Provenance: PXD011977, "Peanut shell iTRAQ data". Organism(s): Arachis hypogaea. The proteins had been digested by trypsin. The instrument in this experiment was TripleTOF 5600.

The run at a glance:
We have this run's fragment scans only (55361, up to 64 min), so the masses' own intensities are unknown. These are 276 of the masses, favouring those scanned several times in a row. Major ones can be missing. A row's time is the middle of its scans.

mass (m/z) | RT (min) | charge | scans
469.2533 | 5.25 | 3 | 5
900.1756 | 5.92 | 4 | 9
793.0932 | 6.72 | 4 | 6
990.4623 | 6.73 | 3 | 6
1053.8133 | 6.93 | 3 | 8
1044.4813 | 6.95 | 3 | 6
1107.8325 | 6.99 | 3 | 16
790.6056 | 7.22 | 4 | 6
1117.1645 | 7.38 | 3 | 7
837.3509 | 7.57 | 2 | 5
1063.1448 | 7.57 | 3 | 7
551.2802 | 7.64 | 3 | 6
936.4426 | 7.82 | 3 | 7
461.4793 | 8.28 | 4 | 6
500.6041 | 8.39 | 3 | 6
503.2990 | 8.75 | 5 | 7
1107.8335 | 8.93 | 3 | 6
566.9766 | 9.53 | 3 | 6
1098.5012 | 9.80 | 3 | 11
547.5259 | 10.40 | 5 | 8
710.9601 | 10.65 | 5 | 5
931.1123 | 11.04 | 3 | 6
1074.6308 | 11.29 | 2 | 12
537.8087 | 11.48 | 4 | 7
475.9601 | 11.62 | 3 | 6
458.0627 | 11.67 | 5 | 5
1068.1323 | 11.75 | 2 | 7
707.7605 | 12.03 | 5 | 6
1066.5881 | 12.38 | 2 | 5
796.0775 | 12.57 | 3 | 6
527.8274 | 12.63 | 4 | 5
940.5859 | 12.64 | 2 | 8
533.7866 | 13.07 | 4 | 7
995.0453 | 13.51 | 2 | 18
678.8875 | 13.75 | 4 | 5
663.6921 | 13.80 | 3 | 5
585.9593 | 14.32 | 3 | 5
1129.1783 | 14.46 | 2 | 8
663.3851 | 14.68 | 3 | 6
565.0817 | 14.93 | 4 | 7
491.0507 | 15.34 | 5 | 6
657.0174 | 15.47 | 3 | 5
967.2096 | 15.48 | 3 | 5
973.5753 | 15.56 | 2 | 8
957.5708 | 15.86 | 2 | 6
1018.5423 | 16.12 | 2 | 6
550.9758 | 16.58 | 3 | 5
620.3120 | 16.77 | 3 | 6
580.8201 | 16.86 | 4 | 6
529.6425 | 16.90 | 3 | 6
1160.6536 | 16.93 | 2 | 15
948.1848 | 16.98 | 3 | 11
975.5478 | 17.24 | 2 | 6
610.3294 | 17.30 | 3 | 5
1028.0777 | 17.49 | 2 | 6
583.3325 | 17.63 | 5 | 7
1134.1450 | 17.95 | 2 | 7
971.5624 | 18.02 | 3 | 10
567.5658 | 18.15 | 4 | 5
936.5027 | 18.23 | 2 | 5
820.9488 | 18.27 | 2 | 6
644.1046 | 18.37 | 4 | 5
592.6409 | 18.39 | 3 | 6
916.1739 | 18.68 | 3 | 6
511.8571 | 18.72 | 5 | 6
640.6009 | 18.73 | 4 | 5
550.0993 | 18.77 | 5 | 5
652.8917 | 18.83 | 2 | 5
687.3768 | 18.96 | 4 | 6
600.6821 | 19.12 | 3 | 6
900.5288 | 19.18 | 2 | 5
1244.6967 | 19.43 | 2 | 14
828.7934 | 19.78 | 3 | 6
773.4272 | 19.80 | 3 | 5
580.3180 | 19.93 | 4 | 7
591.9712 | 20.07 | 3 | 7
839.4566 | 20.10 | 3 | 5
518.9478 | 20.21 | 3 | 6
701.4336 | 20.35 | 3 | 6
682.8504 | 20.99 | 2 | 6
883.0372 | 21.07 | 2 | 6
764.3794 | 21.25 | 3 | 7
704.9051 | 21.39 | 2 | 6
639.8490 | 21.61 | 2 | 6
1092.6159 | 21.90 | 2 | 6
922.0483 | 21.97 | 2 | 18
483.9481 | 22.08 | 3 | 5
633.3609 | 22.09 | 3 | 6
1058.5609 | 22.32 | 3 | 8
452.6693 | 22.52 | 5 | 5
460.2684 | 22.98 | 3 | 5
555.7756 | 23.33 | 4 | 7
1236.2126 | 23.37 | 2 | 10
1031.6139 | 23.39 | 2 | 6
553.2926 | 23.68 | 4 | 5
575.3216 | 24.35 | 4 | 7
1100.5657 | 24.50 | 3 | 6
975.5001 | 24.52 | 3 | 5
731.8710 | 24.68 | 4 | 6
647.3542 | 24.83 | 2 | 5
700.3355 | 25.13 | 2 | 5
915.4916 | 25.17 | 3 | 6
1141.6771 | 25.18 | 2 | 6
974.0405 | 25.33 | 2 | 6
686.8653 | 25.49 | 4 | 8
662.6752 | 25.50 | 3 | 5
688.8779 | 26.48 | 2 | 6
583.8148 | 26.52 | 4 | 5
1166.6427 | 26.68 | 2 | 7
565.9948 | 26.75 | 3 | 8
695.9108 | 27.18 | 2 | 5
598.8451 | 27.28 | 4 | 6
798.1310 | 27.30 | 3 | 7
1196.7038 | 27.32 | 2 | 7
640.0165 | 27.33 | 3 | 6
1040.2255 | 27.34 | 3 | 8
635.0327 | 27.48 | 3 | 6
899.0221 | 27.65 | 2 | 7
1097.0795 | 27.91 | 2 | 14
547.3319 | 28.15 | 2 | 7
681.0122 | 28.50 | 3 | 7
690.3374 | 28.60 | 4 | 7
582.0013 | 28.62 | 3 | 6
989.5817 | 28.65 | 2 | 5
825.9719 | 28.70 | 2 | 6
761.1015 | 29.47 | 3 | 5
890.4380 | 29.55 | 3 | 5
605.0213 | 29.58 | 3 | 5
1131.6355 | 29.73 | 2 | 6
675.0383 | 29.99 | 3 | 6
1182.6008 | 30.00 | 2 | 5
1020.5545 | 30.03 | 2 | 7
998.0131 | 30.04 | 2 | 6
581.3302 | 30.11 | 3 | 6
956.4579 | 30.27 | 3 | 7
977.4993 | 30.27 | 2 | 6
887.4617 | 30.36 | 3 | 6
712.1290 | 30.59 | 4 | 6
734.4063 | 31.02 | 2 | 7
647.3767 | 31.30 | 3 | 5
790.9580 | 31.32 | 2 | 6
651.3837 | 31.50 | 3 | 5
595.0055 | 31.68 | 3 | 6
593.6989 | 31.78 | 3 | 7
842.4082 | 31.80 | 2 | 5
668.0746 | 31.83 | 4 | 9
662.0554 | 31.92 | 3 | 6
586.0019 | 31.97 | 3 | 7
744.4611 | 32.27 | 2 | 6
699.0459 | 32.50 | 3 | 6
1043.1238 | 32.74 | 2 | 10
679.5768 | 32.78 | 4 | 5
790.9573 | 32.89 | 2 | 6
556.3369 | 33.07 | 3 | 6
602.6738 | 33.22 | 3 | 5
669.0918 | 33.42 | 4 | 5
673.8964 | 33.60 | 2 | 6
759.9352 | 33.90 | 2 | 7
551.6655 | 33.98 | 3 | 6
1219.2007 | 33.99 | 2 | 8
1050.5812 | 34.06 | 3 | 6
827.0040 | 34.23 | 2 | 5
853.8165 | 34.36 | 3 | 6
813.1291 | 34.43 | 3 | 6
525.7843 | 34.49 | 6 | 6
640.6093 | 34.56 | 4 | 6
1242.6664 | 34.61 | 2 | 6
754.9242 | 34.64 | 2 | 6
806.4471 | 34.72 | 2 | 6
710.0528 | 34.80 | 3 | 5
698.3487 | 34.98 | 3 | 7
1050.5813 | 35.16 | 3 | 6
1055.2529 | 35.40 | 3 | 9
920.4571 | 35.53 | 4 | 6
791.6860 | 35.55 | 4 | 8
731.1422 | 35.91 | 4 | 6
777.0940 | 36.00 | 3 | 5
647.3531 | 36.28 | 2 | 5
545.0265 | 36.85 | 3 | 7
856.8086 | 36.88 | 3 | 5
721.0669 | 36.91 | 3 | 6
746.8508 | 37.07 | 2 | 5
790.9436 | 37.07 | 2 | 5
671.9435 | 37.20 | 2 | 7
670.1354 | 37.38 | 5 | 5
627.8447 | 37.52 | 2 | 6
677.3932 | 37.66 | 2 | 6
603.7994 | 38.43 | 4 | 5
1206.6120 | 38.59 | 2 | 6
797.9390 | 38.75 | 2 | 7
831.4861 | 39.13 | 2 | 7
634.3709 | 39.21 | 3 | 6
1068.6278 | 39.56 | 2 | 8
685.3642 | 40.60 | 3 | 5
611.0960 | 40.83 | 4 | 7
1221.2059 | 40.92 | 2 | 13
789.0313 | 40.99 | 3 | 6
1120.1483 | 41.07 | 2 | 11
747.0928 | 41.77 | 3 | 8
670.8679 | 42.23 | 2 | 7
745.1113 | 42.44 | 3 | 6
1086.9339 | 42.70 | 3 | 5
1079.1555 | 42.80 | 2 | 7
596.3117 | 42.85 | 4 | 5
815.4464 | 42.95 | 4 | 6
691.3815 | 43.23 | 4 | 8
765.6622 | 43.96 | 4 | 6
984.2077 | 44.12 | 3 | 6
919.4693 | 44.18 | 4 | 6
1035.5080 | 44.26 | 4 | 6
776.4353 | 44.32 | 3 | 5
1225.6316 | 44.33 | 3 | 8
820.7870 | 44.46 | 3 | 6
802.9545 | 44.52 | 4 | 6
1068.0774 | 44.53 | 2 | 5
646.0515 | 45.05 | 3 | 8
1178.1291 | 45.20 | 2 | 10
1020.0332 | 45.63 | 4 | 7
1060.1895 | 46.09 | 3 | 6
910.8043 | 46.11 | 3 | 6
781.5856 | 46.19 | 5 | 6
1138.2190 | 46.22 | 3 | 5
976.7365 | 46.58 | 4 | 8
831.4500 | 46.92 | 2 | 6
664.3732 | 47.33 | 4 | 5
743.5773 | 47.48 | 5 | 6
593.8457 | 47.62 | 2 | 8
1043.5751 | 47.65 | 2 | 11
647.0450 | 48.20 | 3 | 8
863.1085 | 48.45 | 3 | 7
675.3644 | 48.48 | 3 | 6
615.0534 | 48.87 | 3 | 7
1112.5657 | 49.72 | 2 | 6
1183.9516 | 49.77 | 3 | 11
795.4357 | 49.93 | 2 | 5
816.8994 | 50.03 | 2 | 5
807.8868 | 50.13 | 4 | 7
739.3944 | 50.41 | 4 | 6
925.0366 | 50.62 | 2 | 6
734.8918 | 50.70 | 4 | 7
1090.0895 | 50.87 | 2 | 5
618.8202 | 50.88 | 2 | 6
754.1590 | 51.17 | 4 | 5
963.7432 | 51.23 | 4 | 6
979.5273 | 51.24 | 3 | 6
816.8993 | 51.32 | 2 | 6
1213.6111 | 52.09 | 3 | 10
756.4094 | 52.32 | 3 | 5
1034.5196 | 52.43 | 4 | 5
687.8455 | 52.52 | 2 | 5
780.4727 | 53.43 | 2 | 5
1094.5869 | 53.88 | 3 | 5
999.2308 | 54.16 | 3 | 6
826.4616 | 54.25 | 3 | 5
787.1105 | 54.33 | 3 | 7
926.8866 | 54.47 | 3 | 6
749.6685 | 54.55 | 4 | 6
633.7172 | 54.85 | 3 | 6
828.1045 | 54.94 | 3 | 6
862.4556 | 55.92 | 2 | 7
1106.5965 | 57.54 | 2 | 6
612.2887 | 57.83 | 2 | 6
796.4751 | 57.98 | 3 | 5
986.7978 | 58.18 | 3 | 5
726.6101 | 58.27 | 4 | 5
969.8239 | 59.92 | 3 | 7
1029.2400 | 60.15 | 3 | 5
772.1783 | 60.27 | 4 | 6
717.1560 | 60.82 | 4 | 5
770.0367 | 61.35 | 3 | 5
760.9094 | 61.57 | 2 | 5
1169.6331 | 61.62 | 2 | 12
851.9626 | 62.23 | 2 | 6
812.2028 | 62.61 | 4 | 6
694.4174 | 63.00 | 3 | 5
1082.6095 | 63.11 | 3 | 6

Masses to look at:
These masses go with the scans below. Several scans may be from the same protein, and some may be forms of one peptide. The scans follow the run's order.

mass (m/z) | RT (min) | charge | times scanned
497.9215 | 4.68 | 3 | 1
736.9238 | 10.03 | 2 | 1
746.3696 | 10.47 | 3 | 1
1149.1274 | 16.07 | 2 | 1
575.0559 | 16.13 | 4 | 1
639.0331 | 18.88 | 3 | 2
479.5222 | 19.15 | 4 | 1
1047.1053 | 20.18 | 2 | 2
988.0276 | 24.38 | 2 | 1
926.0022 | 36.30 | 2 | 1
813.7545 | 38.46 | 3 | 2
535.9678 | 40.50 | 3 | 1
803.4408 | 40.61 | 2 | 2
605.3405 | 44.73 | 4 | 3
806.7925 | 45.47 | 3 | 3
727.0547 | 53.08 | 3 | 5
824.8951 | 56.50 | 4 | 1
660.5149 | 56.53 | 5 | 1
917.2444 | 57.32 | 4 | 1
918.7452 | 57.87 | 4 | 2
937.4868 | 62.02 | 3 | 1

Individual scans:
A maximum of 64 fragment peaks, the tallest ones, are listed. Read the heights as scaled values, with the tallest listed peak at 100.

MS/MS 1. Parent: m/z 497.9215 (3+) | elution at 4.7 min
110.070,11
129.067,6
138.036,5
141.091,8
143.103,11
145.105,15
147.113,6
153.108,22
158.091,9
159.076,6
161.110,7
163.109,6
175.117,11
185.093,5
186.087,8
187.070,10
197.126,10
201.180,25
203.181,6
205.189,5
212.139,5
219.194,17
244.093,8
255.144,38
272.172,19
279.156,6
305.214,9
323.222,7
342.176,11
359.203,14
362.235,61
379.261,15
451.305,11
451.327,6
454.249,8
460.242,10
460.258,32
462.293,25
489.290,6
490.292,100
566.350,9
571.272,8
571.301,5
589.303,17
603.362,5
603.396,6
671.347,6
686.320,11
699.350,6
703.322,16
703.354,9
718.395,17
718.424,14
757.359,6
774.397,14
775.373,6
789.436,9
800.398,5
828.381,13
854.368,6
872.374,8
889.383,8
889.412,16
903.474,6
Peptide matches: {"(itraq8)-GQIDANETSPR": 0.99}
Protein: Cullin-associated NEDD8-dissociated protein 1 (Ahy_A01g000611, A0A445EL13)
Peak labels: {"158.091": "y1-NH3", "159.076": "DA-CO internal", "175.117": "y1", "185.093": "SP internal", "186.087": "AN internal", "187.070": "DA internal", "244.093": "NE internal", "255.144": "y2-NH3", "272.172": "y2", "305.214": "intact tag", "342.176": "y3-NH3", "359.203": "y3", "362.235": "b1", "460.258": "y4", "462.293": "a2", "490.292": "b2", "571.272": "y5-H2O", "589.303": "y5", "686.320": "y6-NH3", "718.395": "b4", "757.359": "y7-NH3", "789.436": "b5", "872.374": "y8-NH3", "889.412": "y8", "903.474": "b6"}

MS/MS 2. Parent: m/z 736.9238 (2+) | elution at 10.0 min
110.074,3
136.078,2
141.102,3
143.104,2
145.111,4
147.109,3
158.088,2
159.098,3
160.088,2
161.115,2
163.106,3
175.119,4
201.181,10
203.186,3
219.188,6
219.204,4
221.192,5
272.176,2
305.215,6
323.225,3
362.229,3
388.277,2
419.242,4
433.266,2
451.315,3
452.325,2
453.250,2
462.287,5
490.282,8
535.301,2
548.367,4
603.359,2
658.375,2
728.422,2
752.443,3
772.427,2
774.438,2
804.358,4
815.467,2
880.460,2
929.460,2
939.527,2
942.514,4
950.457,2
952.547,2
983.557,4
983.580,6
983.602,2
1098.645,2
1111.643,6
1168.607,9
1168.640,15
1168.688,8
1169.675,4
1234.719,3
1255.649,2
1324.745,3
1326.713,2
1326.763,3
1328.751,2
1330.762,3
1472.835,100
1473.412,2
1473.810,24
Peptide matches: {"(itraq8)-GGAPANVAVGISR": 0.70}
Protein: fructokinase (Ahy_B07g087646, A0A444YCM7), if the peptide is right
Peak labels: {"158.088": "y1-NH3", "175.119": "y1", "362.229": "b1", "462.287": "a3", "490.282": "b3", "658.375": "b5", "728.422": "precursor-NH3++", "772.427": "b6", "815.467": "y8", "942.514": "b8", "983.557": "y10", "1111.643": "y12", "1472.835": "precursor"}

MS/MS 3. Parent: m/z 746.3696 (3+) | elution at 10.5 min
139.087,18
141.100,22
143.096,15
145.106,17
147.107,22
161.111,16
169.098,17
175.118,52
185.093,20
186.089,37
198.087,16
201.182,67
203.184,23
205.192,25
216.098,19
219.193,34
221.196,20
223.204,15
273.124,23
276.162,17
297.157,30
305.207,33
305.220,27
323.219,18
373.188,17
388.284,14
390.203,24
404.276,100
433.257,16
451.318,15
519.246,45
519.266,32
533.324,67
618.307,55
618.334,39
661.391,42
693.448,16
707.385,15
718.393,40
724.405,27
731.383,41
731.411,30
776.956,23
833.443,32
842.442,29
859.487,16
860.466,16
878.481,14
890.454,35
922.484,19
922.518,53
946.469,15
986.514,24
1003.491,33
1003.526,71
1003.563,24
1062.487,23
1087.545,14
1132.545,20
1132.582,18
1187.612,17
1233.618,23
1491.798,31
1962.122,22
Peptide matches: {"(itraq8)-VEQGN(deam)GNTEGSQLVENTR": 0.98}
Protein: SLH domain-containing protein (Ahy_A05g021956, A0A445CZ55)
Peak labels: {"175.118": "y1", "276.162": "y2", "373.188": "y3-NH3", "390.203": "y3", "404.276": "b1", "519.246": "y4", "533.324": "b2", "661.391": "b3", "718.393": "b4", "731.411": "y6", "833.443": "b5", "842.442": "y7-NH3", "890.454": "b6", "1003.526": "y9", "1087.545": "b8-H2O", "1132.545": "y10", "1233.618": "y11"}

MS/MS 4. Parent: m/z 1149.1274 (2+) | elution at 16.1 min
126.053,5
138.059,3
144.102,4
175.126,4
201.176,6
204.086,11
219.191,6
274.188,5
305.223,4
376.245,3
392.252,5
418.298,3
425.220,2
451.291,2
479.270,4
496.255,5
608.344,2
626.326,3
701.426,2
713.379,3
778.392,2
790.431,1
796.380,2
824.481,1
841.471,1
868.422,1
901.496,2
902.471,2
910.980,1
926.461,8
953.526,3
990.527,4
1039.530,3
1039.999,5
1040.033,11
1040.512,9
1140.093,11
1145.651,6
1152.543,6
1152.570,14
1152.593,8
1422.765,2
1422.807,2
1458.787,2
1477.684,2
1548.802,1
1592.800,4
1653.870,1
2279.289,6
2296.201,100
Peptide matches: {"(itraq8)-SSFSK(itraq8)PESLTEAYSR": 0.99}
Protein: PRA1 family protein (Ahy_A07g031793, A0A445C550)
Peak labels: {"392.252": "b1", "425.220": "y3", "479.270": "b2", "496.255": "y4", "608.344": "b3-H2O", "713.379": "b4", "901.496": "b11++", "926.461": "y8", "1140.093": "precursor-H2O++", "1152.543": "y10", "1458.787": "b8", "1653.870": "y12-H2O"}

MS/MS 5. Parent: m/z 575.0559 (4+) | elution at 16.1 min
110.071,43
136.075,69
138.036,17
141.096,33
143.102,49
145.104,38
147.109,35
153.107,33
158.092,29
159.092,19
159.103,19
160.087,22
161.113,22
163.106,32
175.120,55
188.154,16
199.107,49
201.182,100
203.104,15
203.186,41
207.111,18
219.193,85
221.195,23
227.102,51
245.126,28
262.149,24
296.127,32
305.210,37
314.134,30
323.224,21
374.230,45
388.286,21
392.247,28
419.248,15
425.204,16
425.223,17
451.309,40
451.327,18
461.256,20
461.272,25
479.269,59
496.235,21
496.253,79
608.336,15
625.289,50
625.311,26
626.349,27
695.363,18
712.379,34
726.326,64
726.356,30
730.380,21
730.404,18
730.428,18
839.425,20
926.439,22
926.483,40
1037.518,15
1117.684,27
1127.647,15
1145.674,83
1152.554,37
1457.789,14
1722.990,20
The same neutral mass as scan 4, in a different charge state and at about the same time. Recurring here: that scan's b1, b2, y4 and y10.
Peptide matches: {"(itraq8)-SSFSK(itraq8)PESLTEAYSR": 0.99}
Protein: PRA1 family protein (Ahy_A07g031793, A0A445C550)
Peak labels: {"136.075": "imm(Y)", "158.092": "y1-NH3", "175.120": "y1", "245.126": "y2-NH3", "262.149": "y2", "296.127": "PES-H2O internal", "314.134": "PES internal", "392.247": "b1", "461.272": "b2-H2O", "479.269": "b2", "496.253": "y4", "608.336": "b3-H2O", "625.289": "y5", "626.349": "b3", "695.363": "b4-H2O", "726.356": "y6", "839.425": "y7", "1117.684": "a5", "1127.647": "b5-H2O", "1145.674": "b5", "1152.554": "y10"}

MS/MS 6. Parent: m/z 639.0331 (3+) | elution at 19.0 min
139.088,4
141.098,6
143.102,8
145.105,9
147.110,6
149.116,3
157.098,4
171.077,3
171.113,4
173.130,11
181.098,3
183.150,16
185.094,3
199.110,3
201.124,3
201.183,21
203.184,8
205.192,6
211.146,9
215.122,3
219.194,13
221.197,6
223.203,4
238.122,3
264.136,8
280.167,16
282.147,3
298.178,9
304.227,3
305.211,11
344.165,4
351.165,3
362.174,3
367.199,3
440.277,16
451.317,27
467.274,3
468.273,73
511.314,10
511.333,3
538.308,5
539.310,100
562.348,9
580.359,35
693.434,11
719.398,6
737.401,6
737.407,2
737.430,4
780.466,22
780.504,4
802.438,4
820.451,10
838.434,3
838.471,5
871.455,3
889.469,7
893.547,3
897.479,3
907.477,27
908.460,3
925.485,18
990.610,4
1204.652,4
Peptide matches: {"(itraq8)-YAPTTSPLSIEK(itraq8)": 0.99}
Protein: Glutathione peroxidase (Ahy_B03g064099, A0A444ZYV6)
Peak labels: {"173.130": "LS-CO internal", "201.124": "LS internal", "305.211": "intact tag", "440.277": "a1", "451.317": "y1", "468.273": "b1", "511.314": "a2", "539.310": "b2", "562.348": "y2-H2O", "580.359": "y2", "693.434": "y3", "719.398": "b4-H2O", "737.407": "b4", "780.466": "y4", "820.451": "b5-H2O", "838.471": "b5", "893.547": "y5", "907.477": "b6-H2O", "925.485": "b6", "990.610": "y6", "1204.652": "b9-H2O"}

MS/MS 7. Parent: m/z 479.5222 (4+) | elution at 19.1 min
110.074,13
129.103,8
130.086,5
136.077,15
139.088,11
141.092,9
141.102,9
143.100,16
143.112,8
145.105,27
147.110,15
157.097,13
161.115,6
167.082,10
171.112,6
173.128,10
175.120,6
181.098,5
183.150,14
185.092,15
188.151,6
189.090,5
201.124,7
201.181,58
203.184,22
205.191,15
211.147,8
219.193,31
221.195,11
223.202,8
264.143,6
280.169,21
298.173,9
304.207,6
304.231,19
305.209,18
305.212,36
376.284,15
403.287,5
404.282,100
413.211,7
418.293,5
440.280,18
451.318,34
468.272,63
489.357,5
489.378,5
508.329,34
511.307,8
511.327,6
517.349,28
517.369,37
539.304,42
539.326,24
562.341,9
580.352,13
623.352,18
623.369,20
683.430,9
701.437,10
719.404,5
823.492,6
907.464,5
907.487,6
Same neutral mass as scan 6, in a different charge state and at about the same time. The peaks in common include scan 6's b1, b2, y1 and y2.
Peptide matches: {"(itraq8)-YAPTTSPLSIEK(itraq8)": 0.90}
Protein: Glutathione peroxidase (Ahy_B03g064099, A0A444ZYV6)
Peak labels: {"136.077": "imm(Y)", "298.173": "SPL internal", "305.209": "intact tag", "440.280": "a1", "451.318": "y1", "468.272": "b1", "511.327": "a2", "539.304": "b2", "539.326": "y7++", "562.341": "y2-H2O", "580.352": "y2", "719.404": "b4-H2O", "907.487": "b6-H2O"}

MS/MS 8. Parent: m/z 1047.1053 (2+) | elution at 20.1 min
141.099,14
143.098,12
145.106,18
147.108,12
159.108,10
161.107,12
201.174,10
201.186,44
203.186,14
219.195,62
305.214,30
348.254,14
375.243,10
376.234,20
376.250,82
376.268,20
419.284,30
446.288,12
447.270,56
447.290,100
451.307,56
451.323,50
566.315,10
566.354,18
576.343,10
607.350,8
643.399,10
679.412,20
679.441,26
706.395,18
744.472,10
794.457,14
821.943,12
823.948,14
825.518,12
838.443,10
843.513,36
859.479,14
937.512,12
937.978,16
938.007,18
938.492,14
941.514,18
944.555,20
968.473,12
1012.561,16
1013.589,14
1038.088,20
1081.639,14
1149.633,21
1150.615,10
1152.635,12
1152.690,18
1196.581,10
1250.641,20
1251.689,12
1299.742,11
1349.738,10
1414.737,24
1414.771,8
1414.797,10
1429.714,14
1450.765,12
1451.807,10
Peptide matches: {"(itraq8)-HEAVLVAQFDLDK(itraq8)": 0.85}
Protein: N-carbamoylputrescine amidase (Ahy_B02g060947, A0A445AJN7)
Peak labels: {"305.214": "intact tag", "451.323": "y1", "566.354": "y2", "679.441": "y3", "794.457": "y4", "821.943": "b12++", "941.514": "y5", "1038.088": "precursor-H2O++", "1152.690": "b8", "1299.742": "b9", "1414.771": "b10"}

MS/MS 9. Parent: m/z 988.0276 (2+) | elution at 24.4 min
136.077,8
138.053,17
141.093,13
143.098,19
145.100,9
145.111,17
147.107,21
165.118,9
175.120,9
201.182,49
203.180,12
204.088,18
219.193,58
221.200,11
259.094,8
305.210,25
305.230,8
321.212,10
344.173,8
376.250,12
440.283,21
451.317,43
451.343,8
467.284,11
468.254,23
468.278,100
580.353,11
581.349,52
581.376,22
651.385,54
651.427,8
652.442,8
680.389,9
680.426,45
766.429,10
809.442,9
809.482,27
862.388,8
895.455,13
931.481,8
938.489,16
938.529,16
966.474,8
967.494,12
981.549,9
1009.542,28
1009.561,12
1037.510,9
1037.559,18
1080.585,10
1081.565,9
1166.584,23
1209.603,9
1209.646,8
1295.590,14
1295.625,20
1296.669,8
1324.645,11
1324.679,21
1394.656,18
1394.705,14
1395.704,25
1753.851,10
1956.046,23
Peptide matches: {"(itraq8)-YIVEEAAEDAEK(itraq8)": 0.99}
Protein: Serine/threonine-protein phosphatase 6 regulatory subunit (Ahy_A04g020859, A0A445DIS0)
Peak labels: {"136.077": "imm(Y)", "259.094": "EE internal", "305.210": "intact tag", "440.283": "a1", "451.317": "y1", "468.278": "b1", "580.353": "y2", "581.349": "b2", "651.385": "y3", "652.442": "a3", "680.426": "b3", "766.429": "y4", "809.482": "b4", "895.455": "y5", "938.529": "b5", "981.549": "a6", "1009.542": "b6", "1037.559": "y7", "1080.585": "b7", "1166.584": "y8", "1209.646": "b8", "1295.625": "y9", "1296.669": "a9", "1324.645": "b9", "1394.705": "y10", "1395.704": "b10"}

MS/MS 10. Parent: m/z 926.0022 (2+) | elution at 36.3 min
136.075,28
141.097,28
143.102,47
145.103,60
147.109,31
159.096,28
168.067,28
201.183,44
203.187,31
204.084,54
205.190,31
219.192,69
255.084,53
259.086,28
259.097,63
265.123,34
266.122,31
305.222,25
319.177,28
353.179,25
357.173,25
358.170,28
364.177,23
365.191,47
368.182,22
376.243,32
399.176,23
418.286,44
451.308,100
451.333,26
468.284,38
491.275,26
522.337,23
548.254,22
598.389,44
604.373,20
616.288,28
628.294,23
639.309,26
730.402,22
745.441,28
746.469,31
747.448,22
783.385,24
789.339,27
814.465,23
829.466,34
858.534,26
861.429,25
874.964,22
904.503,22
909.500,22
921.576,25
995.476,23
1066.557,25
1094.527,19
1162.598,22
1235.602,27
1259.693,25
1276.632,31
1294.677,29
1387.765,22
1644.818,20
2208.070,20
Peptide matches: unknown

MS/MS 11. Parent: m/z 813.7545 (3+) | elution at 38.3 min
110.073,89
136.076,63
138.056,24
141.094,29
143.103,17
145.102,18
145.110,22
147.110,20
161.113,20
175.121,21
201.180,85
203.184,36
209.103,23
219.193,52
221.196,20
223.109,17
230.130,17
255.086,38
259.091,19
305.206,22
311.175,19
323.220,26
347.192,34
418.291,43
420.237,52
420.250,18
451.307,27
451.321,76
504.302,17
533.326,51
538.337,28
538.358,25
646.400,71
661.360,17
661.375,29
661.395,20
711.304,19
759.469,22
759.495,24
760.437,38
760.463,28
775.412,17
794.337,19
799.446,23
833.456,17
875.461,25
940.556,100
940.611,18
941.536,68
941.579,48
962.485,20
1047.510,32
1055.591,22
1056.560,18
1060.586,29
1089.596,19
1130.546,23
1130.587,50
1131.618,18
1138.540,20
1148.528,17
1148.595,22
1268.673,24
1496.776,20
Peptide matches: {"(itraq8)-LNEVN(deam)GDTIFMTSNFK(itraq8)": 0.65}
Protein: MINDY deubiquitinase domain-containing protein (Ahy_B05g079158, A0A444Z918), if the peptide is right
Peak labels: {"418.291": "b1", "451.321": "y1", "661.375": "b3", "760.463": "b4", "799.446": "y4", "875.461": "b5", "1047.510": "b7", "1130.546": "b8-H2O", "1148.595": "b8"}

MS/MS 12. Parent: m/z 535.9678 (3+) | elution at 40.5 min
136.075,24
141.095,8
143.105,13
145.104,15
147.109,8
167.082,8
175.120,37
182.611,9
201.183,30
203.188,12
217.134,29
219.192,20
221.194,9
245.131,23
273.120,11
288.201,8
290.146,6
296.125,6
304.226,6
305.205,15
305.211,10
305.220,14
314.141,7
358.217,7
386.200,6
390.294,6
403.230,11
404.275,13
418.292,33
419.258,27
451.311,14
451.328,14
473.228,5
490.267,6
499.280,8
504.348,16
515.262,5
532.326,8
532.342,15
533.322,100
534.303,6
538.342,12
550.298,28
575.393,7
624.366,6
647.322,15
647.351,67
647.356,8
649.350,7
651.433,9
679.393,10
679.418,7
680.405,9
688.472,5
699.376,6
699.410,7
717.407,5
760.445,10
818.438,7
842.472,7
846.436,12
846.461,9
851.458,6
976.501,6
Peptide matches: {"(itraq8)-LDPSELPFLDR": 0.99}
Protein: Spermidine hydroxycinnamoyl transferase (Ahy_B05g074902, A0A444Z027)
Peak labels: {"175.120": "y1", "273.120": "y2-NH3", "290.146": "y2", "305.211": "intact tag", "386.200": "y3-NH3", "403.230": "y3", "418.292": "b1", "533.322": "b2", "550.298": "y4", "647.351": "y5", "699.410": "b4-H2O", "717.407": "b4", "760.445": "y6", "846.461": "b5", "976.501": "y8"}

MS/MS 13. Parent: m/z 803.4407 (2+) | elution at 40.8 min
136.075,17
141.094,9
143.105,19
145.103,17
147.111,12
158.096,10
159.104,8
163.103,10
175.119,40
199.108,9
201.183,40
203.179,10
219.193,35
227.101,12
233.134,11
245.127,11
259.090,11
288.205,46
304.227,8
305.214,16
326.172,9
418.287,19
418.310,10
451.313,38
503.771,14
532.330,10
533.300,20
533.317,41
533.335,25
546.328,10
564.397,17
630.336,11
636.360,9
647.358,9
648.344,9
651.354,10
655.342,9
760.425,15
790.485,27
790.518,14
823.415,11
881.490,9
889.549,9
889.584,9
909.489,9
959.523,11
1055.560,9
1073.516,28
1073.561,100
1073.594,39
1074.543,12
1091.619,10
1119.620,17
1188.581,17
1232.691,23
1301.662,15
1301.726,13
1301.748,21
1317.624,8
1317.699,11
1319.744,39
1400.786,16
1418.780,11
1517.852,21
The same neutral mass as scan 12, at another charge and at about the same time. The peaks in common include that scan's b1, b2, y1 and y5.
Peptide matches: {"(itraq8)-LDPSELPFLDR": 0.98}
Protein: Spermidine hydroxycinnamoyl transferase (Ahy_B05g074902, A0A444Z027)
Peak labels: {"175.119": "y1", "418.287": "b1", "533.317": "b2", "630.336": "y5-NH3", "647.358": "y5", "760.425": "y6", "959.523": "b6", "1055.560": "y9-H2O", "1073.561": "y9", "1188.581": "y10"}

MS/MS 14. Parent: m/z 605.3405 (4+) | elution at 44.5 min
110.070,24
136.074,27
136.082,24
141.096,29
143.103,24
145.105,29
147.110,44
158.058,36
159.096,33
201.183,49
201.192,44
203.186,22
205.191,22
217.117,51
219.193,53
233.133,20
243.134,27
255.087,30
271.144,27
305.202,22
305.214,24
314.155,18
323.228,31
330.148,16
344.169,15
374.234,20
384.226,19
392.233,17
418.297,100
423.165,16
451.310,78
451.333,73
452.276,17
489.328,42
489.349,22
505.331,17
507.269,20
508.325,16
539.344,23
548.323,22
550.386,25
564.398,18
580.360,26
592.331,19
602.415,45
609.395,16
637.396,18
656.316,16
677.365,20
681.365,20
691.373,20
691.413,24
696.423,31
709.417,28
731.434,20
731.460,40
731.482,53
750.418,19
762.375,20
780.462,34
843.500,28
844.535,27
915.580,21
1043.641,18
Peptide matches: {"(itraq8)-IALELAQNLNDPIEEK(itraq8)": 0.99}
Protein: Protein FLUORESCENT IN BLUE LIGHT (DS421_19g643600, A0A6B9V615)
Peak labels: {"305.214": "intact tag", "418.297": "b1", "451.310": "y1", "489.328": "b2", "580.360": "y2", "602.415": "b3", "731.460": "b4", "844.535": "b5", "915.580": "b6", "1043.641": "b7"}

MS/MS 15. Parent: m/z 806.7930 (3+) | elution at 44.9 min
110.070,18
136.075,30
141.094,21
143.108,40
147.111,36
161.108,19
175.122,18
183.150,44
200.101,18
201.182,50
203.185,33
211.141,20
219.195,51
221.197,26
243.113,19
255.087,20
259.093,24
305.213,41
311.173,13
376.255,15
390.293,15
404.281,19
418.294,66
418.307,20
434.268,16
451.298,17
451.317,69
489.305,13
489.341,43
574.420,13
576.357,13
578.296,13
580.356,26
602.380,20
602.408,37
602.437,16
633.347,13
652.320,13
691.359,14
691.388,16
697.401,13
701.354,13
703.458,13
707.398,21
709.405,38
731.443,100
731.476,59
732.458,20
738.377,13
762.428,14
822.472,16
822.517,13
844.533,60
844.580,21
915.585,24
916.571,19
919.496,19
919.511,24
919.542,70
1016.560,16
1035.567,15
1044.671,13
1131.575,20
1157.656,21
The same neutral mass as scan 14, at another charge and at about the same time. Shared peaks include that scan's b1, b2, b3, b5, b6, y1 and y2.
Peptide matches: {"(itraq8)-IALELAQNLNDPIEEK(itraq8)": 0.99}
Protein: Protein FLUORESCENT IN BLUE LIGHT (DS421_19g643600, A0A6B9V615)
Peak labels: {"305.213": "intact tag", "418.294": "b1", "451.317": "y1", "489.341": "b2", "574.420": "a3", "580.356": "y2", "602.408": "b3", "691.388": "y3-H2O", "709.405": "y3", "822.472": "y4", "844.533": "b5", "915.585": "b6", "919.542": "y5", "1016.560": "y6-H2O", "1131.575": "y7-NH3"}

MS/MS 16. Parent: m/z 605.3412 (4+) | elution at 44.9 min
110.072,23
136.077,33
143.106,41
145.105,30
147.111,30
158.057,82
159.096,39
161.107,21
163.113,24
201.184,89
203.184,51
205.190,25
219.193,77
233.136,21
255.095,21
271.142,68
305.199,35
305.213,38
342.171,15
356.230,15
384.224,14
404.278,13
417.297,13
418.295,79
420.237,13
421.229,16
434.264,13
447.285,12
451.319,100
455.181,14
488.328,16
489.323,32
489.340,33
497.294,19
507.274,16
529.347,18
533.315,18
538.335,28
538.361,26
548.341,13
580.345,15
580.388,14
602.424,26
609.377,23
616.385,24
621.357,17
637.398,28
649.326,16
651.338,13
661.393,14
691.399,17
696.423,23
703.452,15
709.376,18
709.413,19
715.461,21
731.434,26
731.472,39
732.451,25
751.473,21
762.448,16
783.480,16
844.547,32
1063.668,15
Same precursor as scan 14 and at about the same time. Shared peaks include scan 14's b1, b2, b3, b4, b5 and y1.
Peptide matches: {"(itraq8)-IALELAQNLNDPIEEK(itraq8)": 0.90}
Protein: Protein FLUORESCENT IN BLUE LIGHT (DS421_19g643600, A0A6B9V615)
Peak labels: {"305.213": "intact tag", "418.295": "b1", "451.319": "y1", "489.340": "b2", "602.424": "b3", "691.399": "y3-H2O", "709.413": "y3", "731.472": "b4", "844.547": "b5"}

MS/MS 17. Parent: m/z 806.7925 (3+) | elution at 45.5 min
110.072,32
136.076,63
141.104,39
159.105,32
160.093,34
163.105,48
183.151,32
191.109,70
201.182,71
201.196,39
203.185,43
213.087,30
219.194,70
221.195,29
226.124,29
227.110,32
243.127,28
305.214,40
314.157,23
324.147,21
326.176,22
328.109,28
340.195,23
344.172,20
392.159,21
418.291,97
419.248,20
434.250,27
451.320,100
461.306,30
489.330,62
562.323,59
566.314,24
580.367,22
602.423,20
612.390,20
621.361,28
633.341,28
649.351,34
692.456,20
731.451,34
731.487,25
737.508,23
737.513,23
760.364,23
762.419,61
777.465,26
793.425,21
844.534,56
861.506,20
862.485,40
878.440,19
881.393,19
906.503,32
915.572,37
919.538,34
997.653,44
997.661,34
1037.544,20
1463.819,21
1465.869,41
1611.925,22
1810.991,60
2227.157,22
The same precursor as scan 15. Recurring here: that scan's b1, b2, b5, b6, y1, y2 and y5.
Peptide matches: {"(itraq8)-IALELAQNLNDPIEEK(itraq8)": 0.99}
Protein: Protein FLUORESCENT IN BLUE LIGHT (DS421_19g643600, A0A6B9V615)
Peak labels: {"418.291": "b1", "451.320": "y1", "489.330": "b2", "580.367": "y2", "602.423": "b3", "731.451": "b4", "844.534": "b5", "915.572": "b6", "919.538": "y5"}

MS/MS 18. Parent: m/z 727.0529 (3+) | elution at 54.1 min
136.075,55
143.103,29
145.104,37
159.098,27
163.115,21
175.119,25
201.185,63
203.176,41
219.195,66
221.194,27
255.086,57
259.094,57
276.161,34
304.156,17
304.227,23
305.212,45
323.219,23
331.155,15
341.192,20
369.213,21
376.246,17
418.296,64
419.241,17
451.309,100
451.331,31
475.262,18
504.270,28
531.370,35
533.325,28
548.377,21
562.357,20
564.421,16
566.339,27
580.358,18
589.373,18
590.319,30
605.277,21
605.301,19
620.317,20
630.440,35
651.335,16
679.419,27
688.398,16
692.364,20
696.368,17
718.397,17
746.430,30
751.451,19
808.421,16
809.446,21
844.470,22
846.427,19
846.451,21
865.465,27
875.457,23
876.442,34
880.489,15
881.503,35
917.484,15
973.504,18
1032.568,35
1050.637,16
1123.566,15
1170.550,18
Peptide matches: no confident match

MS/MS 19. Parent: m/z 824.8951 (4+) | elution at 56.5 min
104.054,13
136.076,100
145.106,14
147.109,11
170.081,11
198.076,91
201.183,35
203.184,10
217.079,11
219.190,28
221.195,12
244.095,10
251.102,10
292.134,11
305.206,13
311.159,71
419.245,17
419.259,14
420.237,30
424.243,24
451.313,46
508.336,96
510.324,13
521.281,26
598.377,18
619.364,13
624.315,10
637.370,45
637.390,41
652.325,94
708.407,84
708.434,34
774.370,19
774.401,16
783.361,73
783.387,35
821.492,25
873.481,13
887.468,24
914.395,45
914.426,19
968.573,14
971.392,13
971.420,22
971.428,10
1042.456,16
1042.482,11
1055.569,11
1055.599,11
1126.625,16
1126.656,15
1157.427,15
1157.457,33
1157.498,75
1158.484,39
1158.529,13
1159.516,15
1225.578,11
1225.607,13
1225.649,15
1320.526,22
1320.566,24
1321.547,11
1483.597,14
Peptide matches: {"(itraq8)-DTMMMGADYYQTESEIASFLAEGK(itraq8)": 0.99}
Protein: Glucose-1-phosphate adenylyltransferase (Ahy_A07g034486, A0A445CBZ6)
Peak labels: {"104.054": "imm(M)", "136.076": "imm(Y)", "217.079": "ES internal", "420.237": "b1", "451.313": "y1", "508.336": "y2", "521.281": "b2", "619.364": "y3-H2O", "637.390": "y3", "652.325": "b3", "708.407": "y4", "783.361": "b4", "821.492": "y5", "914.395": "b5", "968.573": "y6", "971.428": "b6", "1042.456": "b7", "1055.599": "y7", "1126.656": "y8", "1157.498": "b8", "1320.566": "b9", "1483.597": "b10"}

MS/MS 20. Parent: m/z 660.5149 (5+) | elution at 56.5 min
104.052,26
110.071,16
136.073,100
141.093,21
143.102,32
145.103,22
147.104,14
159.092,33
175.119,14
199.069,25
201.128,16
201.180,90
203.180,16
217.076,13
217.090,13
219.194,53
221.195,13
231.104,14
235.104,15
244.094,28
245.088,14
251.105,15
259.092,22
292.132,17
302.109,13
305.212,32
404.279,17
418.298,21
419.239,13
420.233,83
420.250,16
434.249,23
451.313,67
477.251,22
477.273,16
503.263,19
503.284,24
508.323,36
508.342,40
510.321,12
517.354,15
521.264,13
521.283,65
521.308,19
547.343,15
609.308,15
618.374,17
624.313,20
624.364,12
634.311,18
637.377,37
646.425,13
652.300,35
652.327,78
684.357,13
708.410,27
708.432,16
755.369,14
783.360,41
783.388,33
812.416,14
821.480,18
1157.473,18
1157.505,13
Peptide matches: {"(itraq8)-DTMMMGADYYQTESEIASFLAEGK(itraq8) via the M+2 peak": 0.80, "(itraq8)-DTMMMGADYYQ(deam)TESEIASFLAEGK(itraq8) via the M+1 peak": 0.10}
The extra dalton could be deamidation or an isotope peak.
Protein: Glucose-1-phosphate adenylyltransferase (Ahy_A07g034486, A0A445CBZ6)
Peak labels, assuming the first: {"104.052": "imm(M)", "136.073": "imm(Y)", "305.212": "intact tag", "420.233": "b1", "451.313": "y1", "503.284": "b2-H2O", "508.342": "y2", "521.283": "b2", "634.311": "b3-H2O", "637.377": "y3", "652.327": "b3", "708.410": "y4", "755.369": "a4", "783.360": "b4", "821.480": "y5", "1157.505": "b8"}

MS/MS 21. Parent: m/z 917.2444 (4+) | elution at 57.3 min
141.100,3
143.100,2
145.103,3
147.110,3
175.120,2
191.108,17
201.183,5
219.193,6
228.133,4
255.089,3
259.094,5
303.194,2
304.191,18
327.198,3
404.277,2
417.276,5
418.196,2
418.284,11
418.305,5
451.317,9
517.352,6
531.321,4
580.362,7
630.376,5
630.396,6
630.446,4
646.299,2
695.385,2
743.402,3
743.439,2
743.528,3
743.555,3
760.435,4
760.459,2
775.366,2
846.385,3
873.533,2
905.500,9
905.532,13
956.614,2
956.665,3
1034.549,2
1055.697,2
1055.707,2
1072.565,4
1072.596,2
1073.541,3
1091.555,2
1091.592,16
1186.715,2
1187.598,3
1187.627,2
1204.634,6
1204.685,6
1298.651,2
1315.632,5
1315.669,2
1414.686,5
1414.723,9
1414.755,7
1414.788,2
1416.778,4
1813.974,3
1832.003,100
Peptide matches: {"(itraq8)-VLLIVNVASQC(cam)GLTNSNYTELSQLYEK(itraq8) via the M+1 peak": 0.40, "(itraq8)-VLLIVNVASQC(cam)GLTN(deam)SNYTELSQLYEK(itraq8)": 0.15, "(itraq8)-VLLIVNVASQC(cam)GLTNSN(deam)YTELSQLYEK(itraq8)": 0.15, "(itraq8)-VLLIVNVASQC(cam)GLTNSNYTELSQ(deam)LYEK(itraq8)": 0.10}
The extra dalton could be deamidation or an isotope peak.
Protein: Glutathione peroxidase (Ahy_B03g064099, A0A444ZYV6), if the peptide is right
Peak labels, assuming the first: {"404.277": "b1", "451.317": "y1", "580.362": "y2", "630.446": "b3", "743.528": "b4", "1055.707": "b7", "1073.541": "y16-H2O++", "1414.788": "y9"}

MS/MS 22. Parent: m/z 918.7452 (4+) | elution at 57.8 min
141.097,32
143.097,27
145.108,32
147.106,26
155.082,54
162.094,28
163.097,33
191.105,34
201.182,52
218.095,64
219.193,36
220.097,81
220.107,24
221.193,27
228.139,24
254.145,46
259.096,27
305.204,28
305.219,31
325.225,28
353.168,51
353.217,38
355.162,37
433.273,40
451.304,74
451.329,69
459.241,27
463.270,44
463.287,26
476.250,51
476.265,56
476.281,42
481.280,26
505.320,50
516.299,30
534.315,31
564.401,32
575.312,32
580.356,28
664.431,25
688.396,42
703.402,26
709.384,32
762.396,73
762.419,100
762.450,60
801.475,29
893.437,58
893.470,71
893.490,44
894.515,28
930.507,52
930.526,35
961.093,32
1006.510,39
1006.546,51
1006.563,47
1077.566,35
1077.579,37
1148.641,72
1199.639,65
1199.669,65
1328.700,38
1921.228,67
Peptide matches: {"(itraq8)-QTIDMLAALGMSDIPGVVQVEPTAVQQVPFGR": 0.90}
Protein: 40S ribosomal protein (Ahy_A02g005651, A0A445E7X0)
Peak labels: {"353.217": "PGVV internal", "433.273": "b1", "459.241": "y4-NH3", "476.265": "y4", "516.299": "b2-H2O", "534.315": "b2", "703.402": "y6", "762.419": "b4", "893.470": "b5", "930.507": "y8", "1006.546": "b6", "1077.579": "b7", "1148.641": "b8", "1199.639": "y11", "1328.700": "y12"}

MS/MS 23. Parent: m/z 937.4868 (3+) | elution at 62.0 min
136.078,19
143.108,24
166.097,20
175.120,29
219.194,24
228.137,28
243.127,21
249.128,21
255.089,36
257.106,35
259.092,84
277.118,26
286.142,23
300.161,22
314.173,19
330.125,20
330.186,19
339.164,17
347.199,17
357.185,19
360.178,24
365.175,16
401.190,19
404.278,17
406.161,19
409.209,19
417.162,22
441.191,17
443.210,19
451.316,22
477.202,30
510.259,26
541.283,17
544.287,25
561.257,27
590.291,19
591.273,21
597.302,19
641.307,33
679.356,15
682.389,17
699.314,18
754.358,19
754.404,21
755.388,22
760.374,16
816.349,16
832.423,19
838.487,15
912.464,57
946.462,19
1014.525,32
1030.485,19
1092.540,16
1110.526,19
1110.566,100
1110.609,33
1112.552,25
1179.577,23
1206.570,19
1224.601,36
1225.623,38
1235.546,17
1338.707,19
Peptide matches: {"FEEAIENLTEAILLNPTSAIMYATR": 0.99}
Protein: STI1 domain-containing protein (Ahy_A01g002628, A0A445ERB3)
Peak labels: {"136.078": "imm(Y)", "175.120": "y1", "277.118": "b2", "286.142": "PTS internal", "314.173": "EAI internal", "347.199": "y3", "406.161": "b3", "477.202": "b4", "510.259": "y4", "590.291": "b5", "641.307": "y5", "754.404": "y6", "816.349": "b7-NH3", "912.464": "y8", "946.462": "b8", "1030.485": "b9-NH3", "1092.540": "y10-H2O", "1110.566": "y10", "1206.570": "y11-H2O", "1224.601": "y11"}

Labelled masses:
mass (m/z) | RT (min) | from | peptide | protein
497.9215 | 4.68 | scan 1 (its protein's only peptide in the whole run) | (itraq8)-GQIDANETSPR | Cullin-associated NEDD8-dissociated protein 1 (A0A445EL13) (rests on one peptide)
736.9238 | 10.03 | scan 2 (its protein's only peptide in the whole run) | (itraq8)-GGAPANVAVGISR (uncertain) | fructokinase (A0A444YCM7), if the peptide is right (rests on one peptide)
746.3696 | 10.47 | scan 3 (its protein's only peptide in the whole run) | (itraq8)-VEQGN(deam)GNTEGSQLVENTR | SLH domain-containing protein (A0A445CZ55) (rests on one peptide)
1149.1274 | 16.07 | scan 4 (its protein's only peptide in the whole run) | (itraq8)-SSFSK(itraq8)PESLTEAYSR | PRA1 family protein (A0A445C550) (rests on one peptide)
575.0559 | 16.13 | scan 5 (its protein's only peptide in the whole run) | (itraq8)-SSFSK(itraq8)PESLTEAYSR | PRA1 family protein (A0A445C550) (rests on one peptide)
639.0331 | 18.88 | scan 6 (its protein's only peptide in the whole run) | (itraq8)-YAPTTSPLSIEK(itraq8) | Glutathione peroxidase (A0A444ZYV6) (rests on one peptide)
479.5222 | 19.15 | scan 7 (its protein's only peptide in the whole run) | (itraq8)-YAPTTSPLSIEK(itraq8) | Glutathione peroxidase (A0A444ZYV6) (rests on one peptide)
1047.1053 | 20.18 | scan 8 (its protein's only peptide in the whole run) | (itraq8)-HEAVLVAQFDLDK(itraq8) | N-carbamoylputrescine amidase (A0A445AJN7) (rests on one peptide)
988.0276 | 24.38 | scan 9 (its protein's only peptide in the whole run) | (itraq8)-YIVEEAAEDAEK(itraq8) | Serine/threonine-protein phosphatase 6 regulatory subunit (A0A445DIS0) (rests on one peptide)
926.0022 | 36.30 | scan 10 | unlabelled | -
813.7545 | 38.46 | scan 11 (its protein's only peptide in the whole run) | (itraq8)-LNEVN(deam)GDTIFMTSNFK(itraq8) (uncertain) | MINDY deubiquitinase domain-containing protein (A0A444Z918), if the peptide is right (rests on one peptide)
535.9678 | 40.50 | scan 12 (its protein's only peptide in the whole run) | (itraq8)-LDPSELPFLDR | Spermidine hydroxycinnamoyl transferase (A0A444Z027) (rests on one peptide)
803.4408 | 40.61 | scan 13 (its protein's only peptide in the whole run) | (itraq8)-LDPSELPFLDR | Spermidine hydroxycinnamoyl transferase (A0A444Z027) (rests on one peptide)
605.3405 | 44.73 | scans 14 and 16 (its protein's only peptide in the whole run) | (itraq8)-IALELAQNLNDPIEEK(itraq8) | Protein FLUORESCENT IN BLUE LIGHT (A0A6B9V615) (rests on one peptide)
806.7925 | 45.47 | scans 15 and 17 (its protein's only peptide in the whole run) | (itraq8)-IALELAQNLNDPIEEK(itraq8) | Protein FLUORESCENT IN BLUE LIGHT (A0A6B9V615) (rests on one peptide)
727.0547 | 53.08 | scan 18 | unlabelled | -
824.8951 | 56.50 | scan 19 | (itraq8)-DTMMMGADYYQTESEIASFLAEGK(itraq8) | Glucose-1-phosphate adenylyltransferase (A0A445CBZ6)
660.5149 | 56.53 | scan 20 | (itraq8)-DTMMMGADYYQTESEIASFLAEGK(itraq8) via the M+2 peak (uncertain) | Glucose-1-phosphate adenylyltransferase (A0A445CBZ6)
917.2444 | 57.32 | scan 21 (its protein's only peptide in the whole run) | (itraq8)-VLLIVNVASQC(cam)GLTNSNYTELSQLYEK(itraq8) via the M+1 peak (only a guess) | Glutathione peroxidase (A0A444ZYV6), if the peptide is right (rests on one peptide)
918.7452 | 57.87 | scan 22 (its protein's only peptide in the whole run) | (itraq8)-QTIDMLAALGMSDIPGVVQVEPTAVQQVPFGR | 40S ribosomal protein (A0A445E7X0) (rests on one peptide)
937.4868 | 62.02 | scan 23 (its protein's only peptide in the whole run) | FEEAIENLTEAILLNPTSAIMYATR | STI1 domain-containing protein (A0A445ERB3) (rests on one peptide)